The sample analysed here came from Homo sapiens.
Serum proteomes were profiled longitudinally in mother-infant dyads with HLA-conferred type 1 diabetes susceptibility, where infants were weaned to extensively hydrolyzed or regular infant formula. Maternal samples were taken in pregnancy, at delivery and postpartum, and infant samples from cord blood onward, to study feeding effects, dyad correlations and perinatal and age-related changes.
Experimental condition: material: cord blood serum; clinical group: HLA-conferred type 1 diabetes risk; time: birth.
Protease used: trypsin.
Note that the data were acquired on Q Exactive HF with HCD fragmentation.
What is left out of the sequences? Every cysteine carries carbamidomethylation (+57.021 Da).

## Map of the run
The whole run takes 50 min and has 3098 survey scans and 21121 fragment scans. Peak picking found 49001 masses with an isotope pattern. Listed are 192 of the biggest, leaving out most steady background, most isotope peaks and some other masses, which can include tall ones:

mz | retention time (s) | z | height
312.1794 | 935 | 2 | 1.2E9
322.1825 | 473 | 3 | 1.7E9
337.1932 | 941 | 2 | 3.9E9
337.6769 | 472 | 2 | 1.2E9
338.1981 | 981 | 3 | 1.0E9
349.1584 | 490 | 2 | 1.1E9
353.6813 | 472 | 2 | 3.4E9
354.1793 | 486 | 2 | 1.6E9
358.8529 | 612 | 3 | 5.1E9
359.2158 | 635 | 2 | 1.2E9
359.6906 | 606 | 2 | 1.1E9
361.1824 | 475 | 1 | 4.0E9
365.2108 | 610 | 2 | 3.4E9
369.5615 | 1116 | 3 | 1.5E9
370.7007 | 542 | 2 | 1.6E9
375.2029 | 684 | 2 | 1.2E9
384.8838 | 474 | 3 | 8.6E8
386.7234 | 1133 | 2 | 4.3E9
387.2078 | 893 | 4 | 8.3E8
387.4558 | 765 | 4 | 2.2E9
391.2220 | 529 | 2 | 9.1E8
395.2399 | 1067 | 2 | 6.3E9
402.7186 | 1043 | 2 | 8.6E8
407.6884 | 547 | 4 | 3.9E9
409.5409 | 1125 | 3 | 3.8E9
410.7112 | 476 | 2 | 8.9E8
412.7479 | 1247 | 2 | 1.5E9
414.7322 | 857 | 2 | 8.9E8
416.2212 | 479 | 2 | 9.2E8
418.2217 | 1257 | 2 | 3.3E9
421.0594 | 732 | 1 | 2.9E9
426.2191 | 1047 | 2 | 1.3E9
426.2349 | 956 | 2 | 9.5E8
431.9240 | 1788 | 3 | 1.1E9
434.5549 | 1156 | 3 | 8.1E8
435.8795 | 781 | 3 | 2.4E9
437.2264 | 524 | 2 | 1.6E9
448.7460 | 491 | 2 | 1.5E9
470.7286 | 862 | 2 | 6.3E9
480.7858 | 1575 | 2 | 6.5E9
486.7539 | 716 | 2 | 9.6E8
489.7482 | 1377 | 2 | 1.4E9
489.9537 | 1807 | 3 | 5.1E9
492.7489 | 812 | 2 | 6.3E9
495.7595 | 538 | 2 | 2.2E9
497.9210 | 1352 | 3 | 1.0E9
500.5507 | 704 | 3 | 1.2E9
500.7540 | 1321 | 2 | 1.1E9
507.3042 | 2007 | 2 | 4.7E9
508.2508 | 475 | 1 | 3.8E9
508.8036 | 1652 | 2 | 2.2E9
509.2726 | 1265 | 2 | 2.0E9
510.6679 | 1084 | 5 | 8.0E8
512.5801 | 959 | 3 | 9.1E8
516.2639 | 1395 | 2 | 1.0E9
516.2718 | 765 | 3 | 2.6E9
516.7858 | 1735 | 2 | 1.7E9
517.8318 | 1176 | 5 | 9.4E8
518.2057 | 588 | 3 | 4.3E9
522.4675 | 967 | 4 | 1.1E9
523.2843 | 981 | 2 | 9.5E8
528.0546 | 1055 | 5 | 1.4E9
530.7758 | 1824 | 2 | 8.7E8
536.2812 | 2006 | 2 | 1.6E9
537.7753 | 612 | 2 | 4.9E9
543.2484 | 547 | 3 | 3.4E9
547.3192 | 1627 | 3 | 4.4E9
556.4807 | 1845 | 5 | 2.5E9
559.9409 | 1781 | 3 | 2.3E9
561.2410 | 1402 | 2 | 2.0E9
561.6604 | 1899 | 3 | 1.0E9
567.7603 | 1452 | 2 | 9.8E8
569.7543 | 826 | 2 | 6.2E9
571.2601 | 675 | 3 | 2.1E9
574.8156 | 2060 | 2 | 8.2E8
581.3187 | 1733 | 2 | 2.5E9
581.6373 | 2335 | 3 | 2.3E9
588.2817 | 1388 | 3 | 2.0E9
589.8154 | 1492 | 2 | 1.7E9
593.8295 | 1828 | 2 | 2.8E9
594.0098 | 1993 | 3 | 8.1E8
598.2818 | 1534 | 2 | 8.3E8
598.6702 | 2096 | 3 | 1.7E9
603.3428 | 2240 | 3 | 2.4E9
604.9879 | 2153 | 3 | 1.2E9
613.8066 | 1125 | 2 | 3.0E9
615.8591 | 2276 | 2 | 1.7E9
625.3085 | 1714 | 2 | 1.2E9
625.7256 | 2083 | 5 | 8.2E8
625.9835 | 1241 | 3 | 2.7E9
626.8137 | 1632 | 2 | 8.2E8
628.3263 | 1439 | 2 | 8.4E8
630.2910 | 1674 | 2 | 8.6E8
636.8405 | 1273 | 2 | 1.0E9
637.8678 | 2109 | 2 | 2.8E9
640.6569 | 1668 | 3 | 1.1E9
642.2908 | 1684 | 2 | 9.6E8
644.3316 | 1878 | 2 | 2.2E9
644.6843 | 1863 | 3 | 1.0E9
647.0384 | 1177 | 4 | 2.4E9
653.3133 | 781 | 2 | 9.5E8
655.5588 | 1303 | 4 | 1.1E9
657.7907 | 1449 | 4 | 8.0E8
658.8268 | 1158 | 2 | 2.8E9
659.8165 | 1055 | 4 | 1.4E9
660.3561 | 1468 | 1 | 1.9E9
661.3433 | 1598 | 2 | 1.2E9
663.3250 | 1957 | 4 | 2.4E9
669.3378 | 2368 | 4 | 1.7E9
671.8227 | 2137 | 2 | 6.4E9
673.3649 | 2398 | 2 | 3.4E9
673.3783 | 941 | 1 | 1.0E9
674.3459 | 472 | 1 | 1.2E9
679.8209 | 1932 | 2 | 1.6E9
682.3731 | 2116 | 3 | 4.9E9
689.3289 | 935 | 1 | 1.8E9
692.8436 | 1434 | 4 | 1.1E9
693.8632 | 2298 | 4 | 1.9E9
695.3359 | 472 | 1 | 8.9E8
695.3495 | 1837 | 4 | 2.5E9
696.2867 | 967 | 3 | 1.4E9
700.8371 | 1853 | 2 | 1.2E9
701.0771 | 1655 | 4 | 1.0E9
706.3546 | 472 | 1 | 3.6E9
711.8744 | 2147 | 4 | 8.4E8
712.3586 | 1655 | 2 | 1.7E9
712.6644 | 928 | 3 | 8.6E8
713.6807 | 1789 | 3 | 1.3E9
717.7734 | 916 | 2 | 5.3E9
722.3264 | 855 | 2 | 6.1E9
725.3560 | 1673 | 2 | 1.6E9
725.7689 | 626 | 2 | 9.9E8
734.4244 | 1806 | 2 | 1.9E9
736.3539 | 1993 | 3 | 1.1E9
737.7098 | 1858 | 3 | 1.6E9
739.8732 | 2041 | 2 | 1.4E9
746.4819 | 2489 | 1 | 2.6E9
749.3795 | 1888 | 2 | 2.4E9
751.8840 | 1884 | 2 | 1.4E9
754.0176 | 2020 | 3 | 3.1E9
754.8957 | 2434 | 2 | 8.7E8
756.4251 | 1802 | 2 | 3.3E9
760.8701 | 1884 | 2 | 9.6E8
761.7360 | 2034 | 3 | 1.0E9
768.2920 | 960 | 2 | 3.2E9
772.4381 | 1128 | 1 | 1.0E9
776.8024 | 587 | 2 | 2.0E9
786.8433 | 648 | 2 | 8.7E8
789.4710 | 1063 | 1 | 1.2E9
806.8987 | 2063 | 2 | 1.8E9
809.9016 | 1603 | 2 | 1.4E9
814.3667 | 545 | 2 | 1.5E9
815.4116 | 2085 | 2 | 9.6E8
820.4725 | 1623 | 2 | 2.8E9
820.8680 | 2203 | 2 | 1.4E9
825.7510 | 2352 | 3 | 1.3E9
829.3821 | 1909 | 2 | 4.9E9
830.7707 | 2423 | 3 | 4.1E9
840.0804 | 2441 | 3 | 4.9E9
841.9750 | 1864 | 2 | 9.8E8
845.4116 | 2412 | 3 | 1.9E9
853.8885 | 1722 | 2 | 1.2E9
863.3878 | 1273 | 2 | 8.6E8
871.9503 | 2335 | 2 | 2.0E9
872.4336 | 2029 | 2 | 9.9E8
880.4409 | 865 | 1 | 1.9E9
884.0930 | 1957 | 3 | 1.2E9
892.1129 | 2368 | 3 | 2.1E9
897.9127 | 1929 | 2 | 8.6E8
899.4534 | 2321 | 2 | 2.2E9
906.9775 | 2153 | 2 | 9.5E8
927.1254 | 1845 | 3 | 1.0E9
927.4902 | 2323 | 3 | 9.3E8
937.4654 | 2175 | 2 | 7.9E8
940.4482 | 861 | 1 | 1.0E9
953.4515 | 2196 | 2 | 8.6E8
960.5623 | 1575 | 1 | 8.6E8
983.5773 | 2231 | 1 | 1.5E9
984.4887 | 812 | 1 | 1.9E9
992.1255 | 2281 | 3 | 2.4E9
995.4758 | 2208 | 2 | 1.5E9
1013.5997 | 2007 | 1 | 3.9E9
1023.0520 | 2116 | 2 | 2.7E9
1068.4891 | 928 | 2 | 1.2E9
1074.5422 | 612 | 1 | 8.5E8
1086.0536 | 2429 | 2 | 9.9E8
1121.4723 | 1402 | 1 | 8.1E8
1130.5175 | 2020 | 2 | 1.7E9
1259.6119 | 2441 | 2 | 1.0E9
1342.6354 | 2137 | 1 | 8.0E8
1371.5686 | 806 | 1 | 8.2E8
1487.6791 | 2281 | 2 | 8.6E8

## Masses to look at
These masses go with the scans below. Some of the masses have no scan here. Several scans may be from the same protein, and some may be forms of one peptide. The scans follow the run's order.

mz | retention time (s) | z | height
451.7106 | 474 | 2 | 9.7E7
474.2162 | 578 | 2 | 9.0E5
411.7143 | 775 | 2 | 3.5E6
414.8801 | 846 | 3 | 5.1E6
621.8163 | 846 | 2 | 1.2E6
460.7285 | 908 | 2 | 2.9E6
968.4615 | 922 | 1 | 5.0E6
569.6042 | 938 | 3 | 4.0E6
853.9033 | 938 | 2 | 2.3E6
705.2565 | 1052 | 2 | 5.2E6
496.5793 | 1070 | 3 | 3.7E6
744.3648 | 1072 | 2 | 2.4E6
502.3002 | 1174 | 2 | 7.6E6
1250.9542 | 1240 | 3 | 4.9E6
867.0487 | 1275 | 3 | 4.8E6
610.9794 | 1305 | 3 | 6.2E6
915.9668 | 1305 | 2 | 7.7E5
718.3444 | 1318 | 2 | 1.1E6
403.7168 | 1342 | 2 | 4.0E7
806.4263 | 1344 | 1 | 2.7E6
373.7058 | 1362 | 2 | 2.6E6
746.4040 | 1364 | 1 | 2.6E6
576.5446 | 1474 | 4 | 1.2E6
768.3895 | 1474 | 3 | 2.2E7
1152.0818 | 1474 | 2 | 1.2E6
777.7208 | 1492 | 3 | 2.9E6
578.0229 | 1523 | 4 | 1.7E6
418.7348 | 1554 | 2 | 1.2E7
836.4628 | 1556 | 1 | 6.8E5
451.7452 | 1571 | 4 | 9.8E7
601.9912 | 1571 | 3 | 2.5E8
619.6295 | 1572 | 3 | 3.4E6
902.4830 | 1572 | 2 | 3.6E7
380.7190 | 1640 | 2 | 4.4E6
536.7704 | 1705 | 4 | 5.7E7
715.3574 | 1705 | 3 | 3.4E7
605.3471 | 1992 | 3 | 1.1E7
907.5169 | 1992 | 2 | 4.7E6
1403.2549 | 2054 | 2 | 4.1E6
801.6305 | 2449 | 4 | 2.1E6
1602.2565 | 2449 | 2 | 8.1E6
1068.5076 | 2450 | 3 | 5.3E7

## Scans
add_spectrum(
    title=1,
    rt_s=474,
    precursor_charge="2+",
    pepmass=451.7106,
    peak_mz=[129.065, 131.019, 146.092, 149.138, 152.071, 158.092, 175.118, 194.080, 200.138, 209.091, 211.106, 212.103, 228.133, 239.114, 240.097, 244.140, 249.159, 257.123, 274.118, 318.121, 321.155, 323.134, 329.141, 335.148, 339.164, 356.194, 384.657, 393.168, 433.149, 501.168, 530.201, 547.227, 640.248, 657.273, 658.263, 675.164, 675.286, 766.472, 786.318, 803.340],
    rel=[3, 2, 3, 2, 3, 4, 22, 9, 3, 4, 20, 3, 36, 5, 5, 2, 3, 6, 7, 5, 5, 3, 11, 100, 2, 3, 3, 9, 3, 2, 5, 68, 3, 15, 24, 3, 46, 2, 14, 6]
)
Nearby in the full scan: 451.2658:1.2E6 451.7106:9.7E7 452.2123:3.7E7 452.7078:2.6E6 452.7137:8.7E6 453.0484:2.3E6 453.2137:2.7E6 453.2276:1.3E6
Best candidate: VQQPDCR
P(correct): 0.99
Source protein: Complement C4-A (C4A, P0C0L4) (or a close relative)
Matched peaks: 175.118 is y1 | 335.148 is y2 | 547.227 is y4 | 274.118 is y4(2+) | 675.286 is y5 | 803.340 is y6 | 228.133 is b2 | 356.194 is b3 | 158.092 is y1-NH3 | 318.121 is y2-NH3 | 433.149 is y3-NH3 | 530.201 is y4-NH3 | 657.273 is y5-H2O | 658.263 is y5-NH3 | 329.141 is y5-H2O(2+) | 786.318 is y6-NH3 | 393.168 is y6-H2O(2+) | 211.106 is b2-NH3 | 339.164 is b3-NH3 | 200.138 is a2 | 257.123 is int QQ

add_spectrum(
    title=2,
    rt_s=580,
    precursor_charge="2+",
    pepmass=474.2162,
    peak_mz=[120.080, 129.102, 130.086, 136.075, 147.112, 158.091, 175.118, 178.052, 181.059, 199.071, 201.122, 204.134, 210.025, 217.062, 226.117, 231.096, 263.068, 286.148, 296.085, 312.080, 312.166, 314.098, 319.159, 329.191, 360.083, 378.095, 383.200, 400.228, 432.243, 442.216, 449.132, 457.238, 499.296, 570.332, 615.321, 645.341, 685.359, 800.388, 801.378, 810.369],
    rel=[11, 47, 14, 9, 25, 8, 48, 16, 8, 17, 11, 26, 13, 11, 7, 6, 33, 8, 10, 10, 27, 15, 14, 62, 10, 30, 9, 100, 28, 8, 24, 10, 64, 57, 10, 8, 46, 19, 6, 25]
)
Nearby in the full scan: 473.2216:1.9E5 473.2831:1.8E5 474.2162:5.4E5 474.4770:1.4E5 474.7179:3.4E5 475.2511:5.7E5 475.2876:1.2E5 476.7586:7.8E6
Best candidate: M[+15.9949]DDAVAPGR
P(correct): 0.99
Source protein: Coagulation factor V (F5, P12259)
Matched peaks: 175.118 is y1 | 329.191 is y3 | 400.228 is y4 | 499.296 is y5 | 570.332 is y6 | 685.359 is y7 | 800.388 is y8 | 263.068 is b2 | 378.095 is b3 | 449.132 is b4 | 158.091 is y1-NH3 | 312.166 is y3-NH3 | 383.200 is y4-NH3 | 199.071 is b2-CH4SO | 314.098 is b3-CH4SO | 360.083 is b3-H2O | 442.216 is p-CH4SO(2+) | 226.117 is int APG

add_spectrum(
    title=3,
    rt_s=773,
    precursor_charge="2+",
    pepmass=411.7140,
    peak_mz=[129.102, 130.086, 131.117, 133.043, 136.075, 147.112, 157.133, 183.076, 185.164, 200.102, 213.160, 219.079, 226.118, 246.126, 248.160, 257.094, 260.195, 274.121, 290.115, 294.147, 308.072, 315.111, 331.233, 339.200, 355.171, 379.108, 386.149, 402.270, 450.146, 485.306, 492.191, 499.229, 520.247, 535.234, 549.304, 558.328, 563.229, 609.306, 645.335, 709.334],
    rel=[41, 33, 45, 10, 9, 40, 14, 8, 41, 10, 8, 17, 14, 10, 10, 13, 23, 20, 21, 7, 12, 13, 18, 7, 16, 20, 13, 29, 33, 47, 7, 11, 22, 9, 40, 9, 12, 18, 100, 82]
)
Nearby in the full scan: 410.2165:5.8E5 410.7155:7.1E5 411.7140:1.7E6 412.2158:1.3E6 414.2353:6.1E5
Best candidate: LCM[+15.9949]AALK
P(correct): 0.99
Source protein: Vitamin D-binding protein (GC, P02774)
Matched peaks: 147.112 is y1 | 260.195 is y2 | 331.233 is y3 | 402.270 is y4 | 549.304 is y5 | 709.334 is y6 | 355.171 is y6(2+) | 274.121 is b2 | 492.191 is b4 | 563.229 is b5 | 129.102 is y1-H2O | 130.086 is y1-NH3 | 485.306 is y5-CH4SO | 645.335 is y6-CH4SO | 499.229 is b5-CH4SO | 246.126 is a2 | 535.234 is a5 | 290.115 is int M[+15.9949]AA | 379.108 is int CM[+15.9949]A | 450.146 is int CM[+15.9949]AA | 133.043 is Imm-C(cam)

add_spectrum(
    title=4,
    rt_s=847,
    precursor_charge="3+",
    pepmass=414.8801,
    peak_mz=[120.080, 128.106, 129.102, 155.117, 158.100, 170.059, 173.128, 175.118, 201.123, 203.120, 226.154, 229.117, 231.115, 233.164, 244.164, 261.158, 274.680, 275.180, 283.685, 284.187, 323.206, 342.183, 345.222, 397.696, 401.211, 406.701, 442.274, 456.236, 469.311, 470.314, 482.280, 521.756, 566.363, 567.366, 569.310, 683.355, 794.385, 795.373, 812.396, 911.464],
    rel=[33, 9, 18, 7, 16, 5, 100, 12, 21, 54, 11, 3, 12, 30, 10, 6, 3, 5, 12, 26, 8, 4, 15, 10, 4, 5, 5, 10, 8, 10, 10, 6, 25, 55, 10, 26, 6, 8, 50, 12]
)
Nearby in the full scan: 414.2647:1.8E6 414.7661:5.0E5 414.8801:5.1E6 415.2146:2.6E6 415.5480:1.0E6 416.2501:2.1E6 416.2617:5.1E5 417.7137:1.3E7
Best candidate: TVMVENSHGLR
P(correct): 0.99
Source protein: Complement C4-A (C4A, P0C0L4) (or a close relative)
Matched peaks: 175.118 is y1 | 345.222 is y3 | 482.280 is y4 | 569.310 is y5 | 683.355 is y6 | 342.183 is y6(2+) | 812.396 is y7 | 406.701 is y7(2+) | 911.464 is y8 | 456.236 is y8(2+) | 521.756 is y9(2+) | 201.123 is b2 | 794.385 is y7-H2O | 795.373 is y7-NH3 | 397.696 is y7-H2O(2+) | 173.128 is a2 | 203.120 is int VM-CO | 229.117 is int VE | 231.115 is int VM

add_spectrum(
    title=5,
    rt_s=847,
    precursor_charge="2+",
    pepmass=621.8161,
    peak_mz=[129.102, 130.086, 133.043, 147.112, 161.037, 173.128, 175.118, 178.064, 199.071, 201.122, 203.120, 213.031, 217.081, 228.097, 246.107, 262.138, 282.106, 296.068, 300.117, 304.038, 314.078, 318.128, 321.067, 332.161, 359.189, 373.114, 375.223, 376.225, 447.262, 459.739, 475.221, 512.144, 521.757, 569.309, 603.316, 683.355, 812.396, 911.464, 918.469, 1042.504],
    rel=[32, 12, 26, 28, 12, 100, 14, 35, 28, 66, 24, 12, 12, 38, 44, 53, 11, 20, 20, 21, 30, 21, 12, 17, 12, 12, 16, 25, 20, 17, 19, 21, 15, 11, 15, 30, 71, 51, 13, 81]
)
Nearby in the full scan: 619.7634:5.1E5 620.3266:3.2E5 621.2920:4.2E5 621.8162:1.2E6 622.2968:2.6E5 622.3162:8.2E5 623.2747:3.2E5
Same neutral mass as scan 4, at another charge and at about the same time. Shared peaks include that scan's b2, y1, y5, y6, y7, y8 and y9(2+).
Best candidate: TVMVENSHGLR
P(correct): 0.99
Source protein: Complement C4-A (C4A, P0C0L4) (or a close relative)
Matched peaks: 175.118 is y1 | 569.309 is y5 | 683.355 is y6 | 812.396 is y7 | 911.464 is y8 | 1042.504 is y9 | 521.757 is y9(2+) | 201.122 is b2 | 332.161 is b3 | 173.128 is a2

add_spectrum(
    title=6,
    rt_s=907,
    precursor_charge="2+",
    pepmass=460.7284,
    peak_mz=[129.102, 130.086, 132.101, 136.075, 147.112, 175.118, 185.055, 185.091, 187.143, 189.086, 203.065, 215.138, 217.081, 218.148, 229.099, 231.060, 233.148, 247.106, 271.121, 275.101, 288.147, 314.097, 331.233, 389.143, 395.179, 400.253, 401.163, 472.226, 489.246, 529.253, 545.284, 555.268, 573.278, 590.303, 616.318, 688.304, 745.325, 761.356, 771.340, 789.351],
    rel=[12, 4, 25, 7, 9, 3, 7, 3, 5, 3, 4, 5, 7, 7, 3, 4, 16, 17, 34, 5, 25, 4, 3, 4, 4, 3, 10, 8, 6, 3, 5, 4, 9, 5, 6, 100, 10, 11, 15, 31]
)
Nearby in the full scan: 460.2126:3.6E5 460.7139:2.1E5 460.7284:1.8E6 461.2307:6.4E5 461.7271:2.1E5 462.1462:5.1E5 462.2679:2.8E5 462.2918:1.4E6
Best candidate: MRPSTDTI
P(correct): 0.98
Source protein: Complement C4-A (C4A, P0C0L4) (or a close relative)
Matched peaks: 132.101 is y1 | 233.148 is y2 | 288.147 is b2 | 472.226 is b4 | 573.278 is b5 | 688.304 is b6 | 789.351 is b7 | 395.179 is b7(2+) | 215.138 is y2-H2O | 271.121 is b2-NH3 | 555.268 is b5-H2O | 771.340 is b7-H2O | 545.284 is a5 | 761.356 is a7 | 185.091 is int PS | 189.086 is int ST | 217.081 is int TD | 401.163 is int PSTD

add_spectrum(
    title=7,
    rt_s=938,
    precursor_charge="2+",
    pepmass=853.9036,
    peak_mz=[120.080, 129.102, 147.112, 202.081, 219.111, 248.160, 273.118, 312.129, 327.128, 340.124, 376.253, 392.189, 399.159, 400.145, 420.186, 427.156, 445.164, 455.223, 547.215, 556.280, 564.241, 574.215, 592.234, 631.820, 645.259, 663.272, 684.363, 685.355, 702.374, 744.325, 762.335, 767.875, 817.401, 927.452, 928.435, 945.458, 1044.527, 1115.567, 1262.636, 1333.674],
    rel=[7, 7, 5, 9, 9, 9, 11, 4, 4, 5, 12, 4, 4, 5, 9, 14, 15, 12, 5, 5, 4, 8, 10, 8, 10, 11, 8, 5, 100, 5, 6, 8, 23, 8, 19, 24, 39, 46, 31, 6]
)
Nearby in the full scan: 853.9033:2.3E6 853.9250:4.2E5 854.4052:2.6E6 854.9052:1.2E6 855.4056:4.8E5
Best candidate: GDSGGAFAVQDPNDKTK
P(correct): 0.99
Source protein: Complement C1s subcomponent (C1S, P09871)
Matched peaks: 147.112 is y1 | 248.160 is y2 | 376.253 is y3 | 702.374 is y6 | 817.401 is y7 | 945.458 is y8 | 1044.527 is y9 | 1115.567 is y10 | 1262.636 is y11 | 631.820 is y11(2+) | 1333.674 is y12 | 767.875 is y15(2+) | 445.164 is b6 | 592.234 is b7 | 663.272 is b8 | 762.335 is b9 | 129.102 is y1-H2O | 684.363 is y6-H2O | 685.355 is y6-NH3 | 927.452 is y8-H2O | 928.435 is y8-NH3 | 427.156 is b6-H2O | 645.259 is b8-H2O | 744.325 is b9-H2O | 564.241 is a7 | 202.081 is int SGG | 219.111 is int AF | 273.118 is int SGGA | 327.128 is int DPN | 455.223 is int PNDK | 120.080 is Imm-F

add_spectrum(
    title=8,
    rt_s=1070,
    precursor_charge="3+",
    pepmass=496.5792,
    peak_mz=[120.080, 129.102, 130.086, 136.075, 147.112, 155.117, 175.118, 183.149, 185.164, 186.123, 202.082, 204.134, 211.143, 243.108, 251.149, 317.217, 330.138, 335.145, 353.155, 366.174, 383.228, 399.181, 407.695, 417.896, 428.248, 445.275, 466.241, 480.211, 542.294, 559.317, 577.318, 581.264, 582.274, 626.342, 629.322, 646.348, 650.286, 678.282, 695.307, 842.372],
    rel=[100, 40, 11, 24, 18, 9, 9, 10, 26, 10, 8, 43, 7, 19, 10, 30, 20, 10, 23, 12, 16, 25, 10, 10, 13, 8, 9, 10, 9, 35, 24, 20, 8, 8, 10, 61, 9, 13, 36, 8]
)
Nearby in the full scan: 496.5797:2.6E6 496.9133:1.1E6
Best candidate: SQHLDNFSNQIGK
P(correct): 0.99
Source protein: Coagulation factor V (F5, P12259)
Matched peaks: 147.112 is y1 | 204.134 is y2 | 317.217 is y3 | 445.275 is y4 | 559.317 is y5 | 646.348 is y6 | 353.155 is b3 | 466.241 is b4 | 581.264 is b5 | 695.307 is b6 | 842.372 is b7 | 129.102 is y1-H2O | 130.086 is y1-NH3 | 186.123 is y2-H2O | 428.248 is y4-NH3 | 542.294 is y5-NH3 | 629.322 is y6-NH3 | 335.145 is b3-H2O | 678.282 is b6-NH3 | 202.082 is int SN | 243.108 is int NQ | 251.149 is int HL | 330.138 is int SNQ | 366.174 is int HLD | 120.080 is Imm-F

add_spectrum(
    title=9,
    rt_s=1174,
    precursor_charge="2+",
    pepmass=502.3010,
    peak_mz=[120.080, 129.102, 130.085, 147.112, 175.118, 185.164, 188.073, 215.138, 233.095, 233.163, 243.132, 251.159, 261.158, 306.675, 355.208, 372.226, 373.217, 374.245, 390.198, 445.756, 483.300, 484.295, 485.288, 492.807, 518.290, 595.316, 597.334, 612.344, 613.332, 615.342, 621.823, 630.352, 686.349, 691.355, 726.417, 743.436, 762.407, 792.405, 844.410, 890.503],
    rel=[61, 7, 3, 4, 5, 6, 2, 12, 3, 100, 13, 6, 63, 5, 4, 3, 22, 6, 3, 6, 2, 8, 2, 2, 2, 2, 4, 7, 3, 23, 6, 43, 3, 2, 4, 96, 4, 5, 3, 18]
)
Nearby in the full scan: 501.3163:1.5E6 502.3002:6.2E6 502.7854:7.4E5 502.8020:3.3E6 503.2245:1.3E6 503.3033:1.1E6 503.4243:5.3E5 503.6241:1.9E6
Best candidate: LFIP[+15.9949]QITR
P(correct): 0.70
Source protein: Pregnancy-specific beta-1-glycoprotein 9 (PSG9, Q00887), if the peptide is right
Matched peaks: 175.118 is y1 | 630.352 is y5 | 743.436 is y6 | 372.226 is y6(2+) | 890.503 is y7 | 445.756 is y7(2+) | 261.158 is b2 | 374.245 is b3 | 615.342 is b5 | 612.344 is y5-H2O | 613.332 is y5-NH3 | 306.675 is y5-H2O(2+) | 726.417 is y6-NH3 | 597.334 is b5-H2O | 233.163 is a2 | 215.138 is int IT | 120.080 is Imm-F

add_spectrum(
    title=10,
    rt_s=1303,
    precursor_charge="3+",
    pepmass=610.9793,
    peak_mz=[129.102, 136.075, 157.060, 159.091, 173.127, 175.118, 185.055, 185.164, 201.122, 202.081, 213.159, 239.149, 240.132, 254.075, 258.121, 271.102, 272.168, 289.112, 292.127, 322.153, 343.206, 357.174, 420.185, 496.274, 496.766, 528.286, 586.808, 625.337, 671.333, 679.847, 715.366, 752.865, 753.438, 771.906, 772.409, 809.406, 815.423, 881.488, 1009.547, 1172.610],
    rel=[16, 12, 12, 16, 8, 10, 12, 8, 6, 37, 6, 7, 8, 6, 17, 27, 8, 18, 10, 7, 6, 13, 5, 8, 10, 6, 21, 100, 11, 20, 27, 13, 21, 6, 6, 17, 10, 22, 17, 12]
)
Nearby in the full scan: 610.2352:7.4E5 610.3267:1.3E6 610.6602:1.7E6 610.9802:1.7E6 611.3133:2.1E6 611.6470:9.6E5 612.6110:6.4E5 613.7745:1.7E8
Best candidate: SSNLAWYQQKPGQAPR
P(correct): 0.85
Runners-up: SNSLAWYQQKPGQAPR [0.15]
Source protein: Immunoglobulin kappa variable 3D-15 (IGKV3D-15, A0A087WSY6) (or a close relative)
Matched peaks, taking the likeliest candidate: 175.118 is y1 | 272.168 is y2 | 343.206 is y3 | 528.286 is y5 | 625.337 is y6 | 753.438 is y7 | 881.488 is y8 | 1009.547 is y9 | 1172.610 is y10 | 586.808 is y10(2+) | 679.847 is y11(2+) | 715.366 is y12(2+) | 771.906 is y13(2+) | 289.112 is b3 | 496.766 is y9-NH3(2+) | 671.333 is y11-NH3(2+) | 157.060 is b2-H2O | 271.102 is b3-H2O | 202.081 is int SN | 258.121 is int AW | 292.127 is int YQ | 420.185 is int YQQ | 136.075 is Imm-Y | 159.091 is Imm-W | 772.409 is y13(2+) iso1

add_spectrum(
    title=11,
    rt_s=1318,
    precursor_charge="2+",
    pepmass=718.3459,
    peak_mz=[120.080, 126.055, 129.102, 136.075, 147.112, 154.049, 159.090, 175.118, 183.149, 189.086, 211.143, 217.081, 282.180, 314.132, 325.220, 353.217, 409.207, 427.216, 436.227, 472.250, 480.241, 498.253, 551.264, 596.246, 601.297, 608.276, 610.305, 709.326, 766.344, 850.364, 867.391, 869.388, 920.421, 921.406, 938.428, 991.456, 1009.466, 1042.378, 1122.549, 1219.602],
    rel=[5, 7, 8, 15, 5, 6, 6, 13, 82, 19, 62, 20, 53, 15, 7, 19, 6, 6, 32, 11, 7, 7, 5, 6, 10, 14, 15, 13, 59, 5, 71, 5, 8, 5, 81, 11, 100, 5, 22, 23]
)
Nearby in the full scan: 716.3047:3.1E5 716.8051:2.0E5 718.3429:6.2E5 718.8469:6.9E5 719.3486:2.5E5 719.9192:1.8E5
Best candidate: SEPLAATGTGDFNR
P(correct): 0.99
Source protein: Thrombospondin-4 (THBS4, P35443)
Matched peaks: 175.118 is y1 | 436.227 is y3 | 608.276 is y5 | 709.326 is y6 | 766.344 is y7 | 867.391 is y8 | 938.428 is y9 | 1009.466 is y10 | 1122.549 is y11 | 1219.602 is y12 | 610.305 is y12(2+) | 217.081 is b2 | 314.132 is b3 | 427.216 is b4 | 498.253 is b5 | 850.364 is y8-NH3 | 920.421 is y9-H2O | 921.406 is y9-NH3 | 991.456 is y10-H2O | 601.297 is y12-H2O(2+) | 409.207 is b4-H2O | 480.241 is b5-H2O | 189.086 is a2 | 183.149 is int PL-CO | 211.143 is int PL | 282.180 is int PLA | 353.217 is int PLAA | 120.080 is Imm-F

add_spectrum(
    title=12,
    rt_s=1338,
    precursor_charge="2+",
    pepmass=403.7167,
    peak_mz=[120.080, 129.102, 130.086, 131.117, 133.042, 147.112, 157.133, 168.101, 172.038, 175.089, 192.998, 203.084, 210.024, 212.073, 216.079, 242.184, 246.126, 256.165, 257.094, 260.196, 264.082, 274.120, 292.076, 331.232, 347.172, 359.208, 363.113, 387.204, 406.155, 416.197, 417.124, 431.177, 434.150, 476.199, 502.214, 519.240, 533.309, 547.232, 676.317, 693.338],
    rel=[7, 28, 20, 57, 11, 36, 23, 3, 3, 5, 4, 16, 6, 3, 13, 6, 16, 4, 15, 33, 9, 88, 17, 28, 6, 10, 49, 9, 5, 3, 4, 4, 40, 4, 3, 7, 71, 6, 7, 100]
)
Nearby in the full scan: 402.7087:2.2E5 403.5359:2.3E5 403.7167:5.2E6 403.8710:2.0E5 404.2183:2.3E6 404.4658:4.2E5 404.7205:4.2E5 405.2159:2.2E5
Against scan 3, this peptide measures about 15.99 Da lighter. Shared peaks include that scan's b2, y1, y2 and y3. Moved by the same mass, divided by the ion's charge: that scan's b4 to 476.199, b5 to 547.232, y5 to 533.309, y6 to 693.338, y6(2+) to 347.172.
Best candidate: LCMAALK
P(correct): 0.98
Source protein: Vitamin D-binding protein (GC, P02774)
Matched peaks: 147.112 is y1 | 260.196 is y2 | 331.232 is y3 | 533.309 is y5 | 693.338 is y6 | 347.172 is y6(2+) | 274.120 is b2 | 476.199 is b4 | 547.232 is b5 | 129.102 is y1-H2O | 130.086 is y1-NH3 | 242.184 is y2-H2O | 676.317 is y6-NH3 | 246.126 is a2 | 519.240 is a5 | 175.089 is int MA-CO | 203.084 is int MA | 256.165 is int AAL | 264.082 is int CM-CO | 292.076 is int CM | 363.113 is int CMA | 387.204 is int MAAL | 434.150 is int CMAA | 133.042 is Imm-C(cam)

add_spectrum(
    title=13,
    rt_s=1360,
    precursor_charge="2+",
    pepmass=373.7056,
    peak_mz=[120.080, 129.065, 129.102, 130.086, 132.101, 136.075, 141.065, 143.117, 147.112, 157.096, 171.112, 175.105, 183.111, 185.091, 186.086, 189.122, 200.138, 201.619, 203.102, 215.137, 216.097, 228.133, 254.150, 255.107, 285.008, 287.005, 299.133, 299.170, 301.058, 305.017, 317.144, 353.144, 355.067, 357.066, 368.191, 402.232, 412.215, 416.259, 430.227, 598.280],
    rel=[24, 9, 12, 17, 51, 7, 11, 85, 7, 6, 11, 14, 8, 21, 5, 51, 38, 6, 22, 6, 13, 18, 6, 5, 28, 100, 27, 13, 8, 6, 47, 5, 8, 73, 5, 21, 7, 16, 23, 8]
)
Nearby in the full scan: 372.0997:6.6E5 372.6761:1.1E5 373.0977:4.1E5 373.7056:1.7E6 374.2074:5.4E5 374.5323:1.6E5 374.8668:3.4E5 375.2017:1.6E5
Best candidate: TTNIQGI
P(correct): 0.98
Source protein: Complement C4-A (C4A, P0C0L4) (or a close relative)
Matched peaks: 132.101 is y1 | 189.122 is y2 | 203.102 is b2 | 317.144 is b3 | 430.227 is b4 | 171.112 is y2-H2O | 299.170 is y3-H2O | 185.091 is b2-H2O | 299.133 is b3-H2O | 412.215 is b4-H2O | 598.280 is b6-NH3 | 175.105 is a2 | 402.232 is a4

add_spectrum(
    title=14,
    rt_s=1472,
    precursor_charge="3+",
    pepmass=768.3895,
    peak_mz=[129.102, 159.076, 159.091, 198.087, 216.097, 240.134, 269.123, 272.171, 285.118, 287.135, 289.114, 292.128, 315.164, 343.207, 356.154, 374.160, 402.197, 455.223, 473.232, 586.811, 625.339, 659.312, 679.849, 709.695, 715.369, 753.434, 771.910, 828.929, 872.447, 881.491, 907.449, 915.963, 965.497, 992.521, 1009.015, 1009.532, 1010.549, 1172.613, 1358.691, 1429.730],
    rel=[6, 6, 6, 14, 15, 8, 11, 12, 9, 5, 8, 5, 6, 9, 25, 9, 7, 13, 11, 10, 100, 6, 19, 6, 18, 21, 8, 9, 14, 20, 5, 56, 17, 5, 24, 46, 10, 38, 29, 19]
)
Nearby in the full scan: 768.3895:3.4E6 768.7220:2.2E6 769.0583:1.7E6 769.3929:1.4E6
Against scan 10, this peptide measures about 472.23 Da heavier. The peaks in common include scan 10's y6, y7, y8, y10, y10(2+), y11(2+), y12(2+) and y13(2+).
Best candidate: ASQSVSSNLAWYQQKPGQAPR
P(correct): 0.99
Source protein: Immunoglobulin kappa variable 3D-15 (IGKV3D-15, A0A087WSY6) (or a close relative)
Matched peaks: 272.171 is y2 | 343.207 is y3 | 625.339 is y6 | 753.434 is y7 | 881.491 is y8 | 1172.613 is y10 | 586.811 is y10(2+) | 1358.691 is y11 | 679.849 is y11(2+) | 1429.730 is y12 | 715.369 is y12(2+) | 771.910 is y13(2+) | 828.929 is y14(2+) | 872.447 is y15(2+) | 915.963 is y16(2+) | 965.497 is y17(2+) | 1009.015 is y18(2+) | 159.076 is b2 | 287.135 is b3 | 473.232 is b5 | 992.521 is y9-NH3 | 907.449 is y16-NH3(2+) | 269.123 is b3-H2O | 356.154 is b4-H2O | 455.223 is b5-H2O | 198.087 is int SQ-H2O | 216.097 is int SQ | 289.114 is int SSN | 292.128 is int YQ | 315.164 is int QSV | 402.197 is int SQSV | 159.091 is Imm-W

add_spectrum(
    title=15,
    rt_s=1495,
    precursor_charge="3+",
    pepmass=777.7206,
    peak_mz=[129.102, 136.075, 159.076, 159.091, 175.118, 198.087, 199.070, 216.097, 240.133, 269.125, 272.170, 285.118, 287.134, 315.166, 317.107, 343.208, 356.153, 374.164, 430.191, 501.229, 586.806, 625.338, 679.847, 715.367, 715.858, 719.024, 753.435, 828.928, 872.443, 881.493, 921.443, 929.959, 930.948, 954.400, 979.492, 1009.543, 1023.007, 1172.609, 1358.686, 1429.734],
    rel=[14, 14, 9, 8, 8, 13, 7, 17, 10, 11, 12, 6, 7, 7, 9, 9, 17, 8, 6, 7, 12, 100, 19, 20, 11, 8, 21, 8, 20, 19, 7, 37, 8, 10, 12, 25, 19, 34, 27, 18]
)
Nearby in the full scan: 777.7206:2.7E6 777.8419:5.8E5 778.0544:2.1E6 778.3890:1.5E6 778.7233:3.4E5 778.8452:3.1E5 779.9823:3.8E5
Relative to scan 14, the neutral mass is about 27.99 Da heavier. The peaks in common include scan 14's y10, y10(2+), y11, y11(2+), y12, y12(2+), y14(2+) and y15(2+). Moved by the same mass, divided by the ion's charge: scan 14's y16(2+) to 929.959, y17(2+) to 979.492, y18(2+) to 1023.007.
Best candidate: ASQSVS[+27.9949]SNLAWYQQKPGQAPR
P(correct): 0.85
Source protein: Immunoglobulin kappa variable 3D-15 (IGKV3D-15, A0A087WSY6) (or a close relative)
Matched peaks: 175.118 is y1 | 272.170 is y2 | 343.208 is y3 | 625.338 is y6 | 753.435 is y7 | 881.493 is y8 | 1009.543 is y9 | 1172.609 is y10 | 586.806 is y10(2+) | 1358.686 is y11 | 679.847 is y11(2+) | 1429.734 is y12 | 715.367 is y12(2+) | 828.928 is y14(2+) | 872.443 is y15(2+) | 929.959 is y16(2+) | 979.492 is y17(2+) | 1023.007 is y18(2+) | 159.076 is b2 | 287.134 is b3 | 374.164 is b4 | 930.948 is b17(2+) | 921.443 is y16-NH3(2+) | 269.125 is b3-H2O | 356.153 is b4-H2O | 198.087 is int SQ-H2O | 216.097 is int SQ | 315.166 is int QSV | 317.107 is int S[+27.9949]SN | 430.191 is int QSVS[+27.9949] | 136.075 is Imm-Y | 159.091 is Imm-W

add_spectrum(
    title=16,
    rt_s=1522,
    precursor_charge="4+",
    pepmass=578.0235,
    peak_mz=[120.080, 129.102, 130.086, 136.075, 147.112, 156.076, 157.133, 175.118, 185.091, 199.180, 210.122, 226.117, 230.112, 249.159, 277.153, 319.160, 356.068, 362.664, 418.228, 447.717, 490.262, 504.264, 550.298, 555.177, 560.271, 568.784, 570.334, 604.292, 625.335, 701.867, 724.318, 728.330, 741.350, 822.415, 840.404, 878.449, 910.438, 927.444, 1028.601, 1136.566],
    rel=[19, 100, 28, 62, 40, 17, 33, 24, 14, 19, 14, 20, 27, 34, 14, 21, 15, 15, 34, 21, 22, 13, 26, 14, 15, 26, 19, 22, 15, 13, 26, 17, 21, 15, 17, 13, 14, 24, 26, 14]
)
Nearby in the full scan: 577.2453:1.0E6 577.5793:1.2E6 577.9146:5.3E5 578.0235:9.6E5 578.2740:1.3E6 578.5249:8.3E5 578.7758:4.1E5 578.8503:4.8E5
Best candidate: KAEEEHLGILGPQLHADVGDK with an iron(III) ion in place of three protons (+52.911 Da); the site is not settled
P(correct): 0.40
Source protein: Ceruloplasmin (CP, P00450), if the peptide is right
Matched peaks: 147.112 is y1 | 319.160 is y3 | 418.228 is y4 | 604.292 is y6 | 741.350 is y7 | 1136.566 is y11 | 568.784 is y11(2+) | 625.335 is y12(2+) | 728.330 is b13(2+) | 129.102 is y1-H2O | 130.086 is y1-NH3 | 724.318 is y7-NH3 | 362.664 is y7-NH3(2+) | 560.271 is y11-NH3(2+) | 701.867 is y14-NH3(2+)

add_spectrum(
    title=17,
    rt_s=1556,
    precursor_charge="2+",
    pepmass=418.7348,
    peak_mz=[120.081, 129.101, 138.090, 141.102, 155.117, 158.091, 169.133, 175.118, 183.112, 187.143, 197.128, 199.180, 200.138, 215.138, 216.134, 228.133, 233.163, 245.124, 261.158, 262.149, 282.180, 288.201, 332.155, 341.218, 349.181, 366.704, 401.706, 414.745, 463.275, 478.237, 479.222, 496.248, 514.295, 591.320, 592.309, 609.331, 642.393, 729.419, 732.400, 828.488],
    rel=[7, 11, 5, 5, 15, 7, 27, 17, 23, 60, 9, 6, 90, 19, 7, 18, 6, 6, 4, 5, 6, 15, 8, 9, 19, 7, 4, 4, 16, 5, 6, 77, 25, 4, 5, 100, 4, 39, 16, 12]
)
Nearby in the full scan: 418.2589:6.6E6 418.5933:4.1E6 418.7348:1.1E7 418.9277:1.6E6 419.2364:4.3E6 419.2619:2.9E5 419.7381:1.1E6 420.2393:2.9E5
Best candidate: NLLFSSR
P(correct): 0.99
Source protein: Complement C4-A (C4A, P0C0L4) (or a close relative)
Matched peaks: 175.118 is y1 | 262.149 is y2 | 349.181 is y3 | 496.248 is y4 | 609.331 is y5 | 228.133 is b2 | 341.218 is b3 | 158.091 is y1-NH3 | 245.124 is y2-NH3 | 332.155 is y3-NH3 | 478.237 is y4-H2O | 479.222 is y4-NH3 | 591.320 is y5-H2O | 592.309 is y5-NH3 | 200.138 is a2 | 233.163 is int LF-CO | 261.158 is int LF | 120.081 is Imm-F

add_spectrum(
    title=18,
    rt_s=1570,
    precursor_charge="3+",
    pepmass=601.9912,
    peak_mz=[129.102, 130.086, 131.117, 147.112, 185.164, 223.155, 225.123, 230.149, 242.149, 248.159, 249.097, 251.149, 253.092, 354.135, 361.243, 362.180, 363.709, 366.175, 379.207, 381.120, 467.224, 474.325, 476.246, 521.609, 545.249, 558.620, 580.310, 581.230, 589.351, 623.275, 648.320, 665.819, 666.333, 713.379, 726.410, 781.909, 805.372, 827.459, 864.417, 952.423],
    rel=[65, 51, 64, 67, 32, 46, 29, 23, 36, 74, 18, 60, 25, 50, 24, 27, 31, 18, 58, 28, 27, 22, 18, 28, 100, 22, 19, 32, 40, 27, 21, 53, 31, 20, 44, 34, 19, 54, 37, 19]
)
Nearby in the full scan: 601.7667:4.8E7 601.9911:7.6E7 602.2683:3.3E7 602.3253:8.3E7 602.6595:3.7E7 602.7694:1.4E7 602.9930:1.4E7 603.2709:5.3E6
Best candidate: LQHLENELTHDIITK
P(correct): 0.99
Source protein: Alpha-1-antitrypsin (SERPINA1, P01009)
Matched peaks: 147.112 is y1 | 248.159 is y2 | 361.243 is y3 | 474.325 is y4 | 589.351 is y5 | 726.410 is y6 | 363.709 is y6(2+) | 827.459 is y7 | 713.379 is y12(2+) | 781.909 is y13(2+) | 521.609 is y13(3+) | 242.149 is b2 | 379.207 is b3 | 864.417 is b7 | 665.819 is b11(2+) | 129.102 is y1-H2O | 130.086 is y1-NH3 | 230.149 is y2-H2O | 648.320 is y11-NH3(2+) | 225.123 is b2-NH3 | 362.180 is b3-NH3 | 223.155 is int HL-CO | 251.149 is int HL | 253.092 is int HD | 366.175 is int HDI | 467.224 is int LTHD

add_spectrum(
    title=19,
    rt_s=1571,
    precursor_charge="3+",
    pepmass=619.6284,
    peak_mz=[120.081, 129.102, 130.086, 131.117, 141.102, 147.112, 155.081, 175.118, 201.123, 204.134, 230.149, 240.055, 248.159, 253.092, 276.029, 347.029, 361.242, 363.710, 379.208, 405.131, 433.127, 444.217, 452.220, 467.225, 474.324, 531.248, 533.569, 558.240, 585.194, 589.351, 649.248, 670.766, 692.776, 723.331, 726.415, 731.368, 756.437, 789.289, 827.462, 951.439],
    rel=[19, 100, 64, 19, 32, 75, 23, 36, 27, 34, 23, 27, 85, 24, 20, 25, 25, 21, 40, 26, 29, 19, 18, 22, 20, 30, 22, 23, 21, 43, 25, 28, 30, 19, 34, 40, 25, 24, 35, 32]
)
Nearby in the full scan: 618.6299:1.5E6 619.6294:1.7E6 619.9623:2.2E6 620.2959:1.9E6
Relative to scan 18, the neutral mass is about 52.91 Da heavier. Recurring here: that scan's y1, y2, y3, y4, y5, y6, y6(2+) and y7.
Best candidate: LQHLENELTHDIITK + an iron(III) ion in place of three protons (+52.911 Da) (site open)
P(correct): 0.90
Source protein: Alpha-1-antitrypsin (SERPINA1, P01009)
Matched peaks: 147.112 is y1 | 248.159 is y2 | 361.242 is y3 | 474.324 is y4 | 589.351 is y5 | 726.415 is y6 | 363.710 is y6(2+) | 827.462 is y7 | 379.208 is b3 | 129.102 is y1-H2O | 130.086 is y1-NH3 | 230.149 is y2-H2O | 467.225 is int LTHD

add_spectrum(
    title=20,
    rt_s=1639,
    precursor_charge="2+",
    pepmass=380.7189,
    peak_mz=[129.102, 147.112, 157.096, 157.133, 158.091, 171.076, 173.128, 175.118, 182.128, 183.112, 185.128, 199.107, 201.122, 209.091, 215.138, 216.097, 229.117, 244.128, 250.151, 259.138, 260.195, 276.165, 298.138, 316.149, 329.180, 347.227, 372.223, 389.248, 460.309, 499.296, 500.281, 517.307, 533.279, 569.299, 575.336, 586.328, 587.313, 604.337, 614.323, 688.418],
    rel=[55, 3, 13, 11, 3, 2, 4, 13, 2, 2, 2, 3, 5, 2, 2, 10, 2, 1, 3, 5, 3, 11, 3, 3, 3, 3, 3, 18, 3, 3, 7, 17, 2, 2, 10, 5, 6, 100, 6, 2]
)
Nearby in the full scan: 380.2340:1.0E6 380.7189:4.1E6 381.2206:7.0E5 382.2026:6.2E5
Best candidate: [+43.0058]-LSGATIR
P(correct): 0.80
Source protein: Serine palmitoyltransferase 2 (SPTLC2, O15270) (or a close relative), if the peptide is right
Matched peaks: 175.118 is y1 | 389.248 is y3 | 517.307 is y5 | 604.337 is y6 | 157.096 is b1 | 244.128 is b2 | 158.091 is y1-NH3 | 372.223 is y3-NH3 | 499.296 is y5-H2O | 500.281 is y5-NH3 | 250.151 is y5-H2O(2+) | 586.328 is y6-H2O | 587.313 is y6-NH3 | 129.102 is a1 | 215.138 is int TI | 216.097 is int SGA

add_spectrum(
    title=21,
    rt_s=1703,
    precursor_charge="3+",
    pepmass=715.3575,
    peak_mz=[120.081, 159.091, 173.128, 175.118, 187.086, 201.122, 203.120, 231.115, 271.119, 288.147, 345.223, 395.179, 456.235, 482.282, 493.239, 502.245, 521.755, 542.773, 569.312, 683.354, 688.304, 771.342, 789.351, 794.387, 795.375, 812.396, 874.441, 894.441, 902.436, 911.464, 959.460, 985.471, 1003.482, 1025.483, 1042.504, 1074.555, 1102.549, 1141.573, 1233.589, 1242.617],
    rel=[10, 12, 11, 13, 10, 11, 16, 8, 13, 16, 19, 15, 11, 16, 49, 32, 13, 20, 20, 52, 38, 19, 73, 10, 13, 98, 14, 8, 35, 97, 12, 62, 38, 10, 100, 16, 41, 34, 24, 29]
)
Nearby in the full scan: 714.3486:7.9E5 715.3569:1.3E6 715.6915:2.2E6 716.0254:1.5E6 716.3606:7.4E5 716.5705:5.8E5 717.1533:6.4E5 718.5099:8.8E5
Relative to scan 4, this peptide measures about 901.43 Da heavier. Recurring here: scan 4's y3, y4, y5, y6, y7, y8, y8(2+) and y9(2+). Moved by the same mass: scan 4's b2 to 1102.549 (b10 here).
Best candidate: MRPSTDTITVMVENSHGLR
P(correct): 0.99
Source protein: Complement C4-A (C4A, P0C0L4) (or a close relative)
Matched peaks: 175.118 is y1 | 345.223 is y3 | 482.282 is y4 | 569.312 is y5 | 683.354 is y6 | 812.396 is y7 | 911.464 is y8 | 456.235 is y8(2+) | 1042.504 is y9 | 521.755 is y9(2+) | 1141.573 is y10 | 1242.617 is y11 | 288.147 is b2 | 688.304 is b6 | 789.351 is b7 | 395.179 is b7(2+) | 902.436 is b8 | 1003.482 is b9 | 502.245 is b9(2+) | 1102.549 is b10 | 1233.589 is b11 | 985.471 is b18(2+) | 794.387 is y7-H2O | 795.375 is y7-NH3 | 894.441 is y8-NH3 | 1025.483 is y9-NH3 | 271.119 is b2-NH3 | 771.342 is b7-H2O | 493.239 is b9-H2O(2+) | 542.773 is b10-H2O(2+) | 874.441 is a8 | 1074.555 is a10 | 173.128 is int TV-CO | 201.122 is int TV | 203.120 is int VM-CO | 231.115 is int VM

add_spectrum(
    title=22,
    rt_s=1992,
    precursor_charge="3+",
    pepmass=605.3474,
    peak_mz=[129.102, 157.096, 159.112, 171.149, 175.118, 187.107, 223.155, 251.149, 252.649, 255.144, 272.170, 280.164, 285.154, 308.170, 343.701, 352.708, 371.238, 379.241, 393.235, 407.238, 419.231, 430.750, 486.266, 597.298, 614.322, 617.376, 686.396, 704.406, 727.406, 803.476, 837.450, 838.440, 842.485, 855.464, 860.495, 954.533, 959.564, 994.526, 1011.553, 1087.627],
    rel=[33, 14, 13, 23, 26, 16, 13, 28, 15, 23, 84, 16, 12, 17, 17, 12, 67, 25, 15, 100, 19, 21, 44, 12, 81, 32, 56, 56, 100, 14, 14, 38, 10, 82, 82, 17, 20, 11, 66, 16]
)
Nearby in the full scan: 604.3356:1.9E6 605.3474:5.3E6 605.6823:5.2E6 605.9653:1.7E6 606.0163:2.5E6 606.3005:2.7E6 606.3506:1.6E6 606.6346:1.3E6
Best candidate: HLGVPLSVGVQLQDVPR
P(correct): 0.99
Source protein: Complement C4-A (C4A, P0C0L4) (or a close relative)
Matched peaks: 175.118 is y1 | 272.170 is y2 | 371.238 is y3 | 486.266 is y4 | 614.322 is y5 | 727.406 is y6 | 855.464 is y7 | 954.533 is y8 | 1011.553 is y9 | 251.149 is b2 | 308.170 is b3 | 407.238 is b4 | 252.649 is b5(2+) | 617.376 is b6 | 704.406 is b7 | 352.708 is b7(2+) | 803.476 is b8 | 860.495 is b9 | 430.750 is b9(2+) | 959.564 is b10 | 1087.627 is b11 | 255.144 is y2-NH3 | 597.298 is y5-NH3 | 837.450 is y7-H2O | 838.440 is y7-NH3 | 419.231 is y7-H2O(2+) | 994.526 is y9-NH3 | 686.396 is b7-H2O | 343.701 is b7-H2O(2+) | 393.235 is b8-H2O(2+) | 842.485 is b9-H2O | 223.155 is a2 | 379.241 is a4 | 129.102 is int GV-CO | 157.096 is int GV | 159.112 is int SV-CO | 187.107 is int SV | 285.154 is int GVQ

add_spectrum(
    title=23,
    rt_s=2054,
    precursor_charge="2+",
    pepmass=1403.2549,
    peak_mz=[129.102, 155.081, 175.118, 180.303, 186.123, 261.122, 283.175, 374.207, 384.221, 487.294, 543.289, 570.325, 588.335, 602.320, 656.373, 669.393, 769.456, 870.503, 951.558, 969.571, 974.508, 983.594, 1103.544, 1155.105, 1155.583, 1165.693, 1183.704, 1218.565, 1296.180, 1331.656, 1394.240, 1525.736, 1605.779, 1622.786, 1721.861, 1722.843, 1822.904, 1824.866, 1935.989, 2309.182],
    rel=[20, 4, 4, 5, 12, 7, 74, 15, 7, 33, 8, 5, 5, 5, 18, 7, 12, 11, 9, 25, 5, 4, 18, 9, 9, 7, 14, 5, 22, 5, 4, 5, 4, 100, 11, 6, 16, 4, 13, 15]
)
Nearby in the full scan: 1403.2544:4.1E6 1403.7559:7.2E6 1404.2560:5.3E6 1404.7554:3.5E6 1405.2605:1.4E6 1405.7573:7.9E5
Best candidate: ITPGKPYILTVPGHLDEMQLDIQAR
P(correct): 0.99
Source protein: Complement C4-A (C4A, P0C0L4) (or a close relative)
Matched peaks: 175.118 is y1 | 487.294 is y4 | 602.320 is y5 | 974.508 is y8 | 1103.544 is y9 | 1218.565 is y10 | 1331.656 is y11 | 1525.736 is y13 | 1622.786 is y14 | 1721.861 is y15 | 1822.904 is y16 | 1935.989 is y17 | 2309.182 is y20 | 1155.105 is y20(2+) | 1296.180 is y23(2+) | 870.503 is b8 | 983.594 is b9 | 1183.704 is b11 | 669.393 is b13(2+) | 1165.693 is b11-H2O | 1394.240 is p-H2O(2+) | 155.081 is int PG | 186.123 is int GK | 261.122 is int PY | 283.175 is int PGK | 374.207 is int PYI | 384.221 is int TPGK | 543.289 is int PGKPY | 588.335 is int PYILT | 656.373 is int PGKPYI

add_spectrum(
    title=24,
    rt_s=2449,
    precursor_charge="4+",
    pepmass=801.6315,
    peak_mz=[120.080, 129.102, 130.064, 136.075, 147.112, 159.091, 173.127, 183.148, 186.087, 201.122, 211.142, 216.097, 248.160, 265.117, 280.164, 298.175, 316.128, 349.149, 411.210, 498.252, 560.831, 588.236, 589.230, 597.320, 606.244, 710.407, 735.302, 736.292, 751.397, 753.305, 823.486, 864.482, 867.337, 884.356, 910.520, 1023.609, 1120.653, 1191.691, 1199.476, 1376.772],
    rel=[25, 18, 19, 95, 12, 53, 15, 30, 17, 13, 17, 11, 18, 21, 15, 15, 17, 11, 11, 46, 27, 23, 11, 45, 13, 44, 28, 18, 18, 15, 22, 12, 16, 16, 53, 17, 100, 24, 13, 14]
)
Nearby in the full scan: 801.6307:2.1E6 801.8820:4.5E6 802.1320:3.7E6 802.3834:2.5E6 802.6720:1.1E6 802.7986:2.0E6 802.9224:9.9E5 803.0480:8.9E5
Best candidate: EYANQFMWEYSTNYGQAPLSLLVSYTK
P(correct): 0.99
Source protein: Vitamin D-binding protein (GC, P02774)
Matched peaks: 147.112 is y1 | 248.160 is y2 | 498.252 is y4 | 597.320 is y5 | 710.407 is y6 | 823.486 is y7 | 910.520 is y8 | 1023.609 is y9 | 1120.653 is y10 | 560.831 is y10(2+) | 1191.691 is y11 | 1376.772 is y13 | 606.244 is b5 | 884.356 is b7 | 1199.476 is b9 | 129.102 is y1-H2O | 588.236 is b5-H2O | 735.302 is b6-H2O | 736.292 is b6-NH3 | 867.337 is b7-NH3 | 265.117 is a2 | 173.127 is int LS-CO | 183.148 is int PL-CO | 186.087 is int AN | 201.122 is int LS | 211.142 is int PL | 216.097 is int TN | 280.164 is int PLS-H2O | 298.175 is int PLS | 316.128 is int WE | 349.149 is int YAN | 120.080 is Imm-F | 136.075 is Imm-Y | 159.091 is Imm-W

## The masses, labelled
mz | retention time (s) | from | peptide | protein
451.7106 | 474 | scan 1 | VQQPDCR | C4A (or a close relative)
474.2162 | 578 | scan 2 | M[+15.9949]DDAVAPGR | F5
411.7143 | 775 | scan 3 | LCM[+15.9949]AALK | GC
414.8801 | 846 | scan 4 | TVMVENSHGLR | C4A (or a close relative)
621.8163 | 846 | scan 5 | TVMVENSHGLR | C4A (or a close relative)
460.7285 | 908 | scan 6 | MRPSTDTI | C4A (or a close relative)
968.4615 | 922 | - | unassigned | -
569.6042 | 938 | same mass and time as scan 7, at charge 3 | GDSGGAFAVQDPNDKTK | C1S
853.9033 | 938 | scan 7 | GDSGGAFAVQDPNDKTK | C1S
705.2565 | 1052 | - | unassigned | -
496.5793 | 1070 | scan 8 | SQHLDNFSNQIGK | F5
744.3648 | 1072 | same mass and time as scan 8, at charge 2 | SQHLDNFSNQIGK | F5
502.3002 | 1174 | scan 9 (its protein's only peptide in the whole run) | LFIP[+15.9949]QITR (uncertain) | PSG9, if the peptide is right (rests on one peptide)
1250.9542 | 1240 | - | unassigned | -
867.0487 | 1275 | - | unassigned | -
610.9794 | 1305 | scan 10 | SSNLAWYQQKPGQAPR | IGKV3D-15 (or a close relative)
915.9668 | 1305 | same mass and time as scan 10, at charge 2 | SSNLAWYQQKPGQAPR | IGKV3D-15 (or a close relative)
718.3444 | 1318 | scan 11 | SEPLAATGTGDFNR | THBS4
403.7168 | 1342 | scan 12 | LCMAALK | GC
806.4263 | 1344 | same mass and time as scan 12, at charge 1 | LCMAALK | GC
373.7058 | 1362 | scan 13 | TTNIQGI | C4A (or a close relative)
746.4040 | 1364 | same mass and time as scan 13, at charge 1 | TTNIQGI | C4A (or a close relative)
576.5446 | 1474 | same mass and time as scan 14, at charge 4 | ASQSVSSNLAWYQQKPGQAPR | IGKV3D-15 (or a close relative)
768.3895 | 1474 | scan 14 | ASQSVSSNLAWYQQKPGQAPR | IGKV3D-15 (or a close relative)
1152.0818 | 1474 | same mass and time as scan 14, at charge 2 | ASQSVSSNLAWYQQKPGQAPR | IGKV3D-15 (or a close relative)
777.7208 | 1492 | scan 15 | ASQSVS[+27.9949]SNLAWYQQKPGQAPR | IGKV3D-15 (or a close relative)
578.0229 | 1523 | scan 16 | KAEEEHLGILGPQLHADVGDK + an iron(III) ion in place of three protons (+52.911 Da) (site open) (only a guess) | CP, if the peptide is right
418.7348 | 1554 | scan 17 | NLLFSSR | C4A (or a close relative)
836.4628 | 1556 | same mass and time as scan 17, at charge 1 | NLLFSSR | C4A (or a close relative)
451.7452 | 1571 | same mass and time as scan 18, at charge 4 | LQHLENELTHDIITK | SERPINA1
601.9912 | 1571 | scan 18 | LQHLENELTHDIITK | SERPINA1
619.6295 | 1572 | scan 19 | LQHLENELTHDIITK, carrying an iron(III) ion in place of three protons (+52.911 Da) at an undetermined site | SERPINA1
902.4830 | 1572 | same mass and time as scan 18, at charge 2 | LQHLENELTHDIITK | SERPINA1
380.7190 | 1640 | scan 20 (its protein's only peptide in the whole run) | [+43.0058]-LSGATIR (uncertain) | SPTLC2 (or a close relative), if the peptide is right (rests on one peptide)
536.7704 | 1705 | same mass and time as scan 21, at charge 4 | MRPSTDTITVMVENSHGLR | C4A (or a close relative)
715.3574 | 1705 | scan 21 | MRPSTDTITVMVENSHGLR | C4A (or a close relative)
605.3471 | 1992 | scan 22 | HLGVPLSVGVQLQDVPR | C4A (or a close relative)
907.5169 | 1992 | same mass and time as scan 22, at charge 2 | HLGVPLSVGVQLQDVPR | C4A (or a close relative)
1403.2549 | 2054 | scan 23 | ITPGKPYILTVPGHLDEMQLDIQAR | C4A (or a close relative)
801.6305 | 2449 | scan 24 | EYANQFMWEYSTNYGQAPLSLLVSYTK | GC
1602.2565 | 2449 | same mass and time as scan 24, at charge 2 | EYANQFMWEYSTNYGQAPLSLLVSYTK | GC
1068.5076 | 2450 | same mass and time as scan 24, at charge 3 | EYANQFMWEYSTNYGQAPLSLLVSYTK | GC

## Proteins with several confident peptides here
- Scans 1, 4, 5, 6, 13, 17, 21, 22 and 23: 8 peptides of Complement C4-A (C4A, P0C0L4). These scans cover residues 32-48, 124-137, 167-185, 245-269 and 723-729 of its 1744 residues. Each could also come from a close relative.
- Scans 2 and 8: 2 peptides of Coagulation factor V (F5, P12259). These scans cover residues 138-146 and 377-389 of its 2224 residues.
- Scans 3, 12 and 24: 2 peptides of Vitamin D-binding protein (GC, P02774). These scans cover residues 121-127 and 154-180 of its 474 residues.
- Scans 10, 14 and 15: 2 peptides of Immunoglobulin kappa variable 3D-15 (IGKV3D-15, A0A087WSY6). These scans cover residues 45-65 of its 115 residues. Each could also come from a close relative.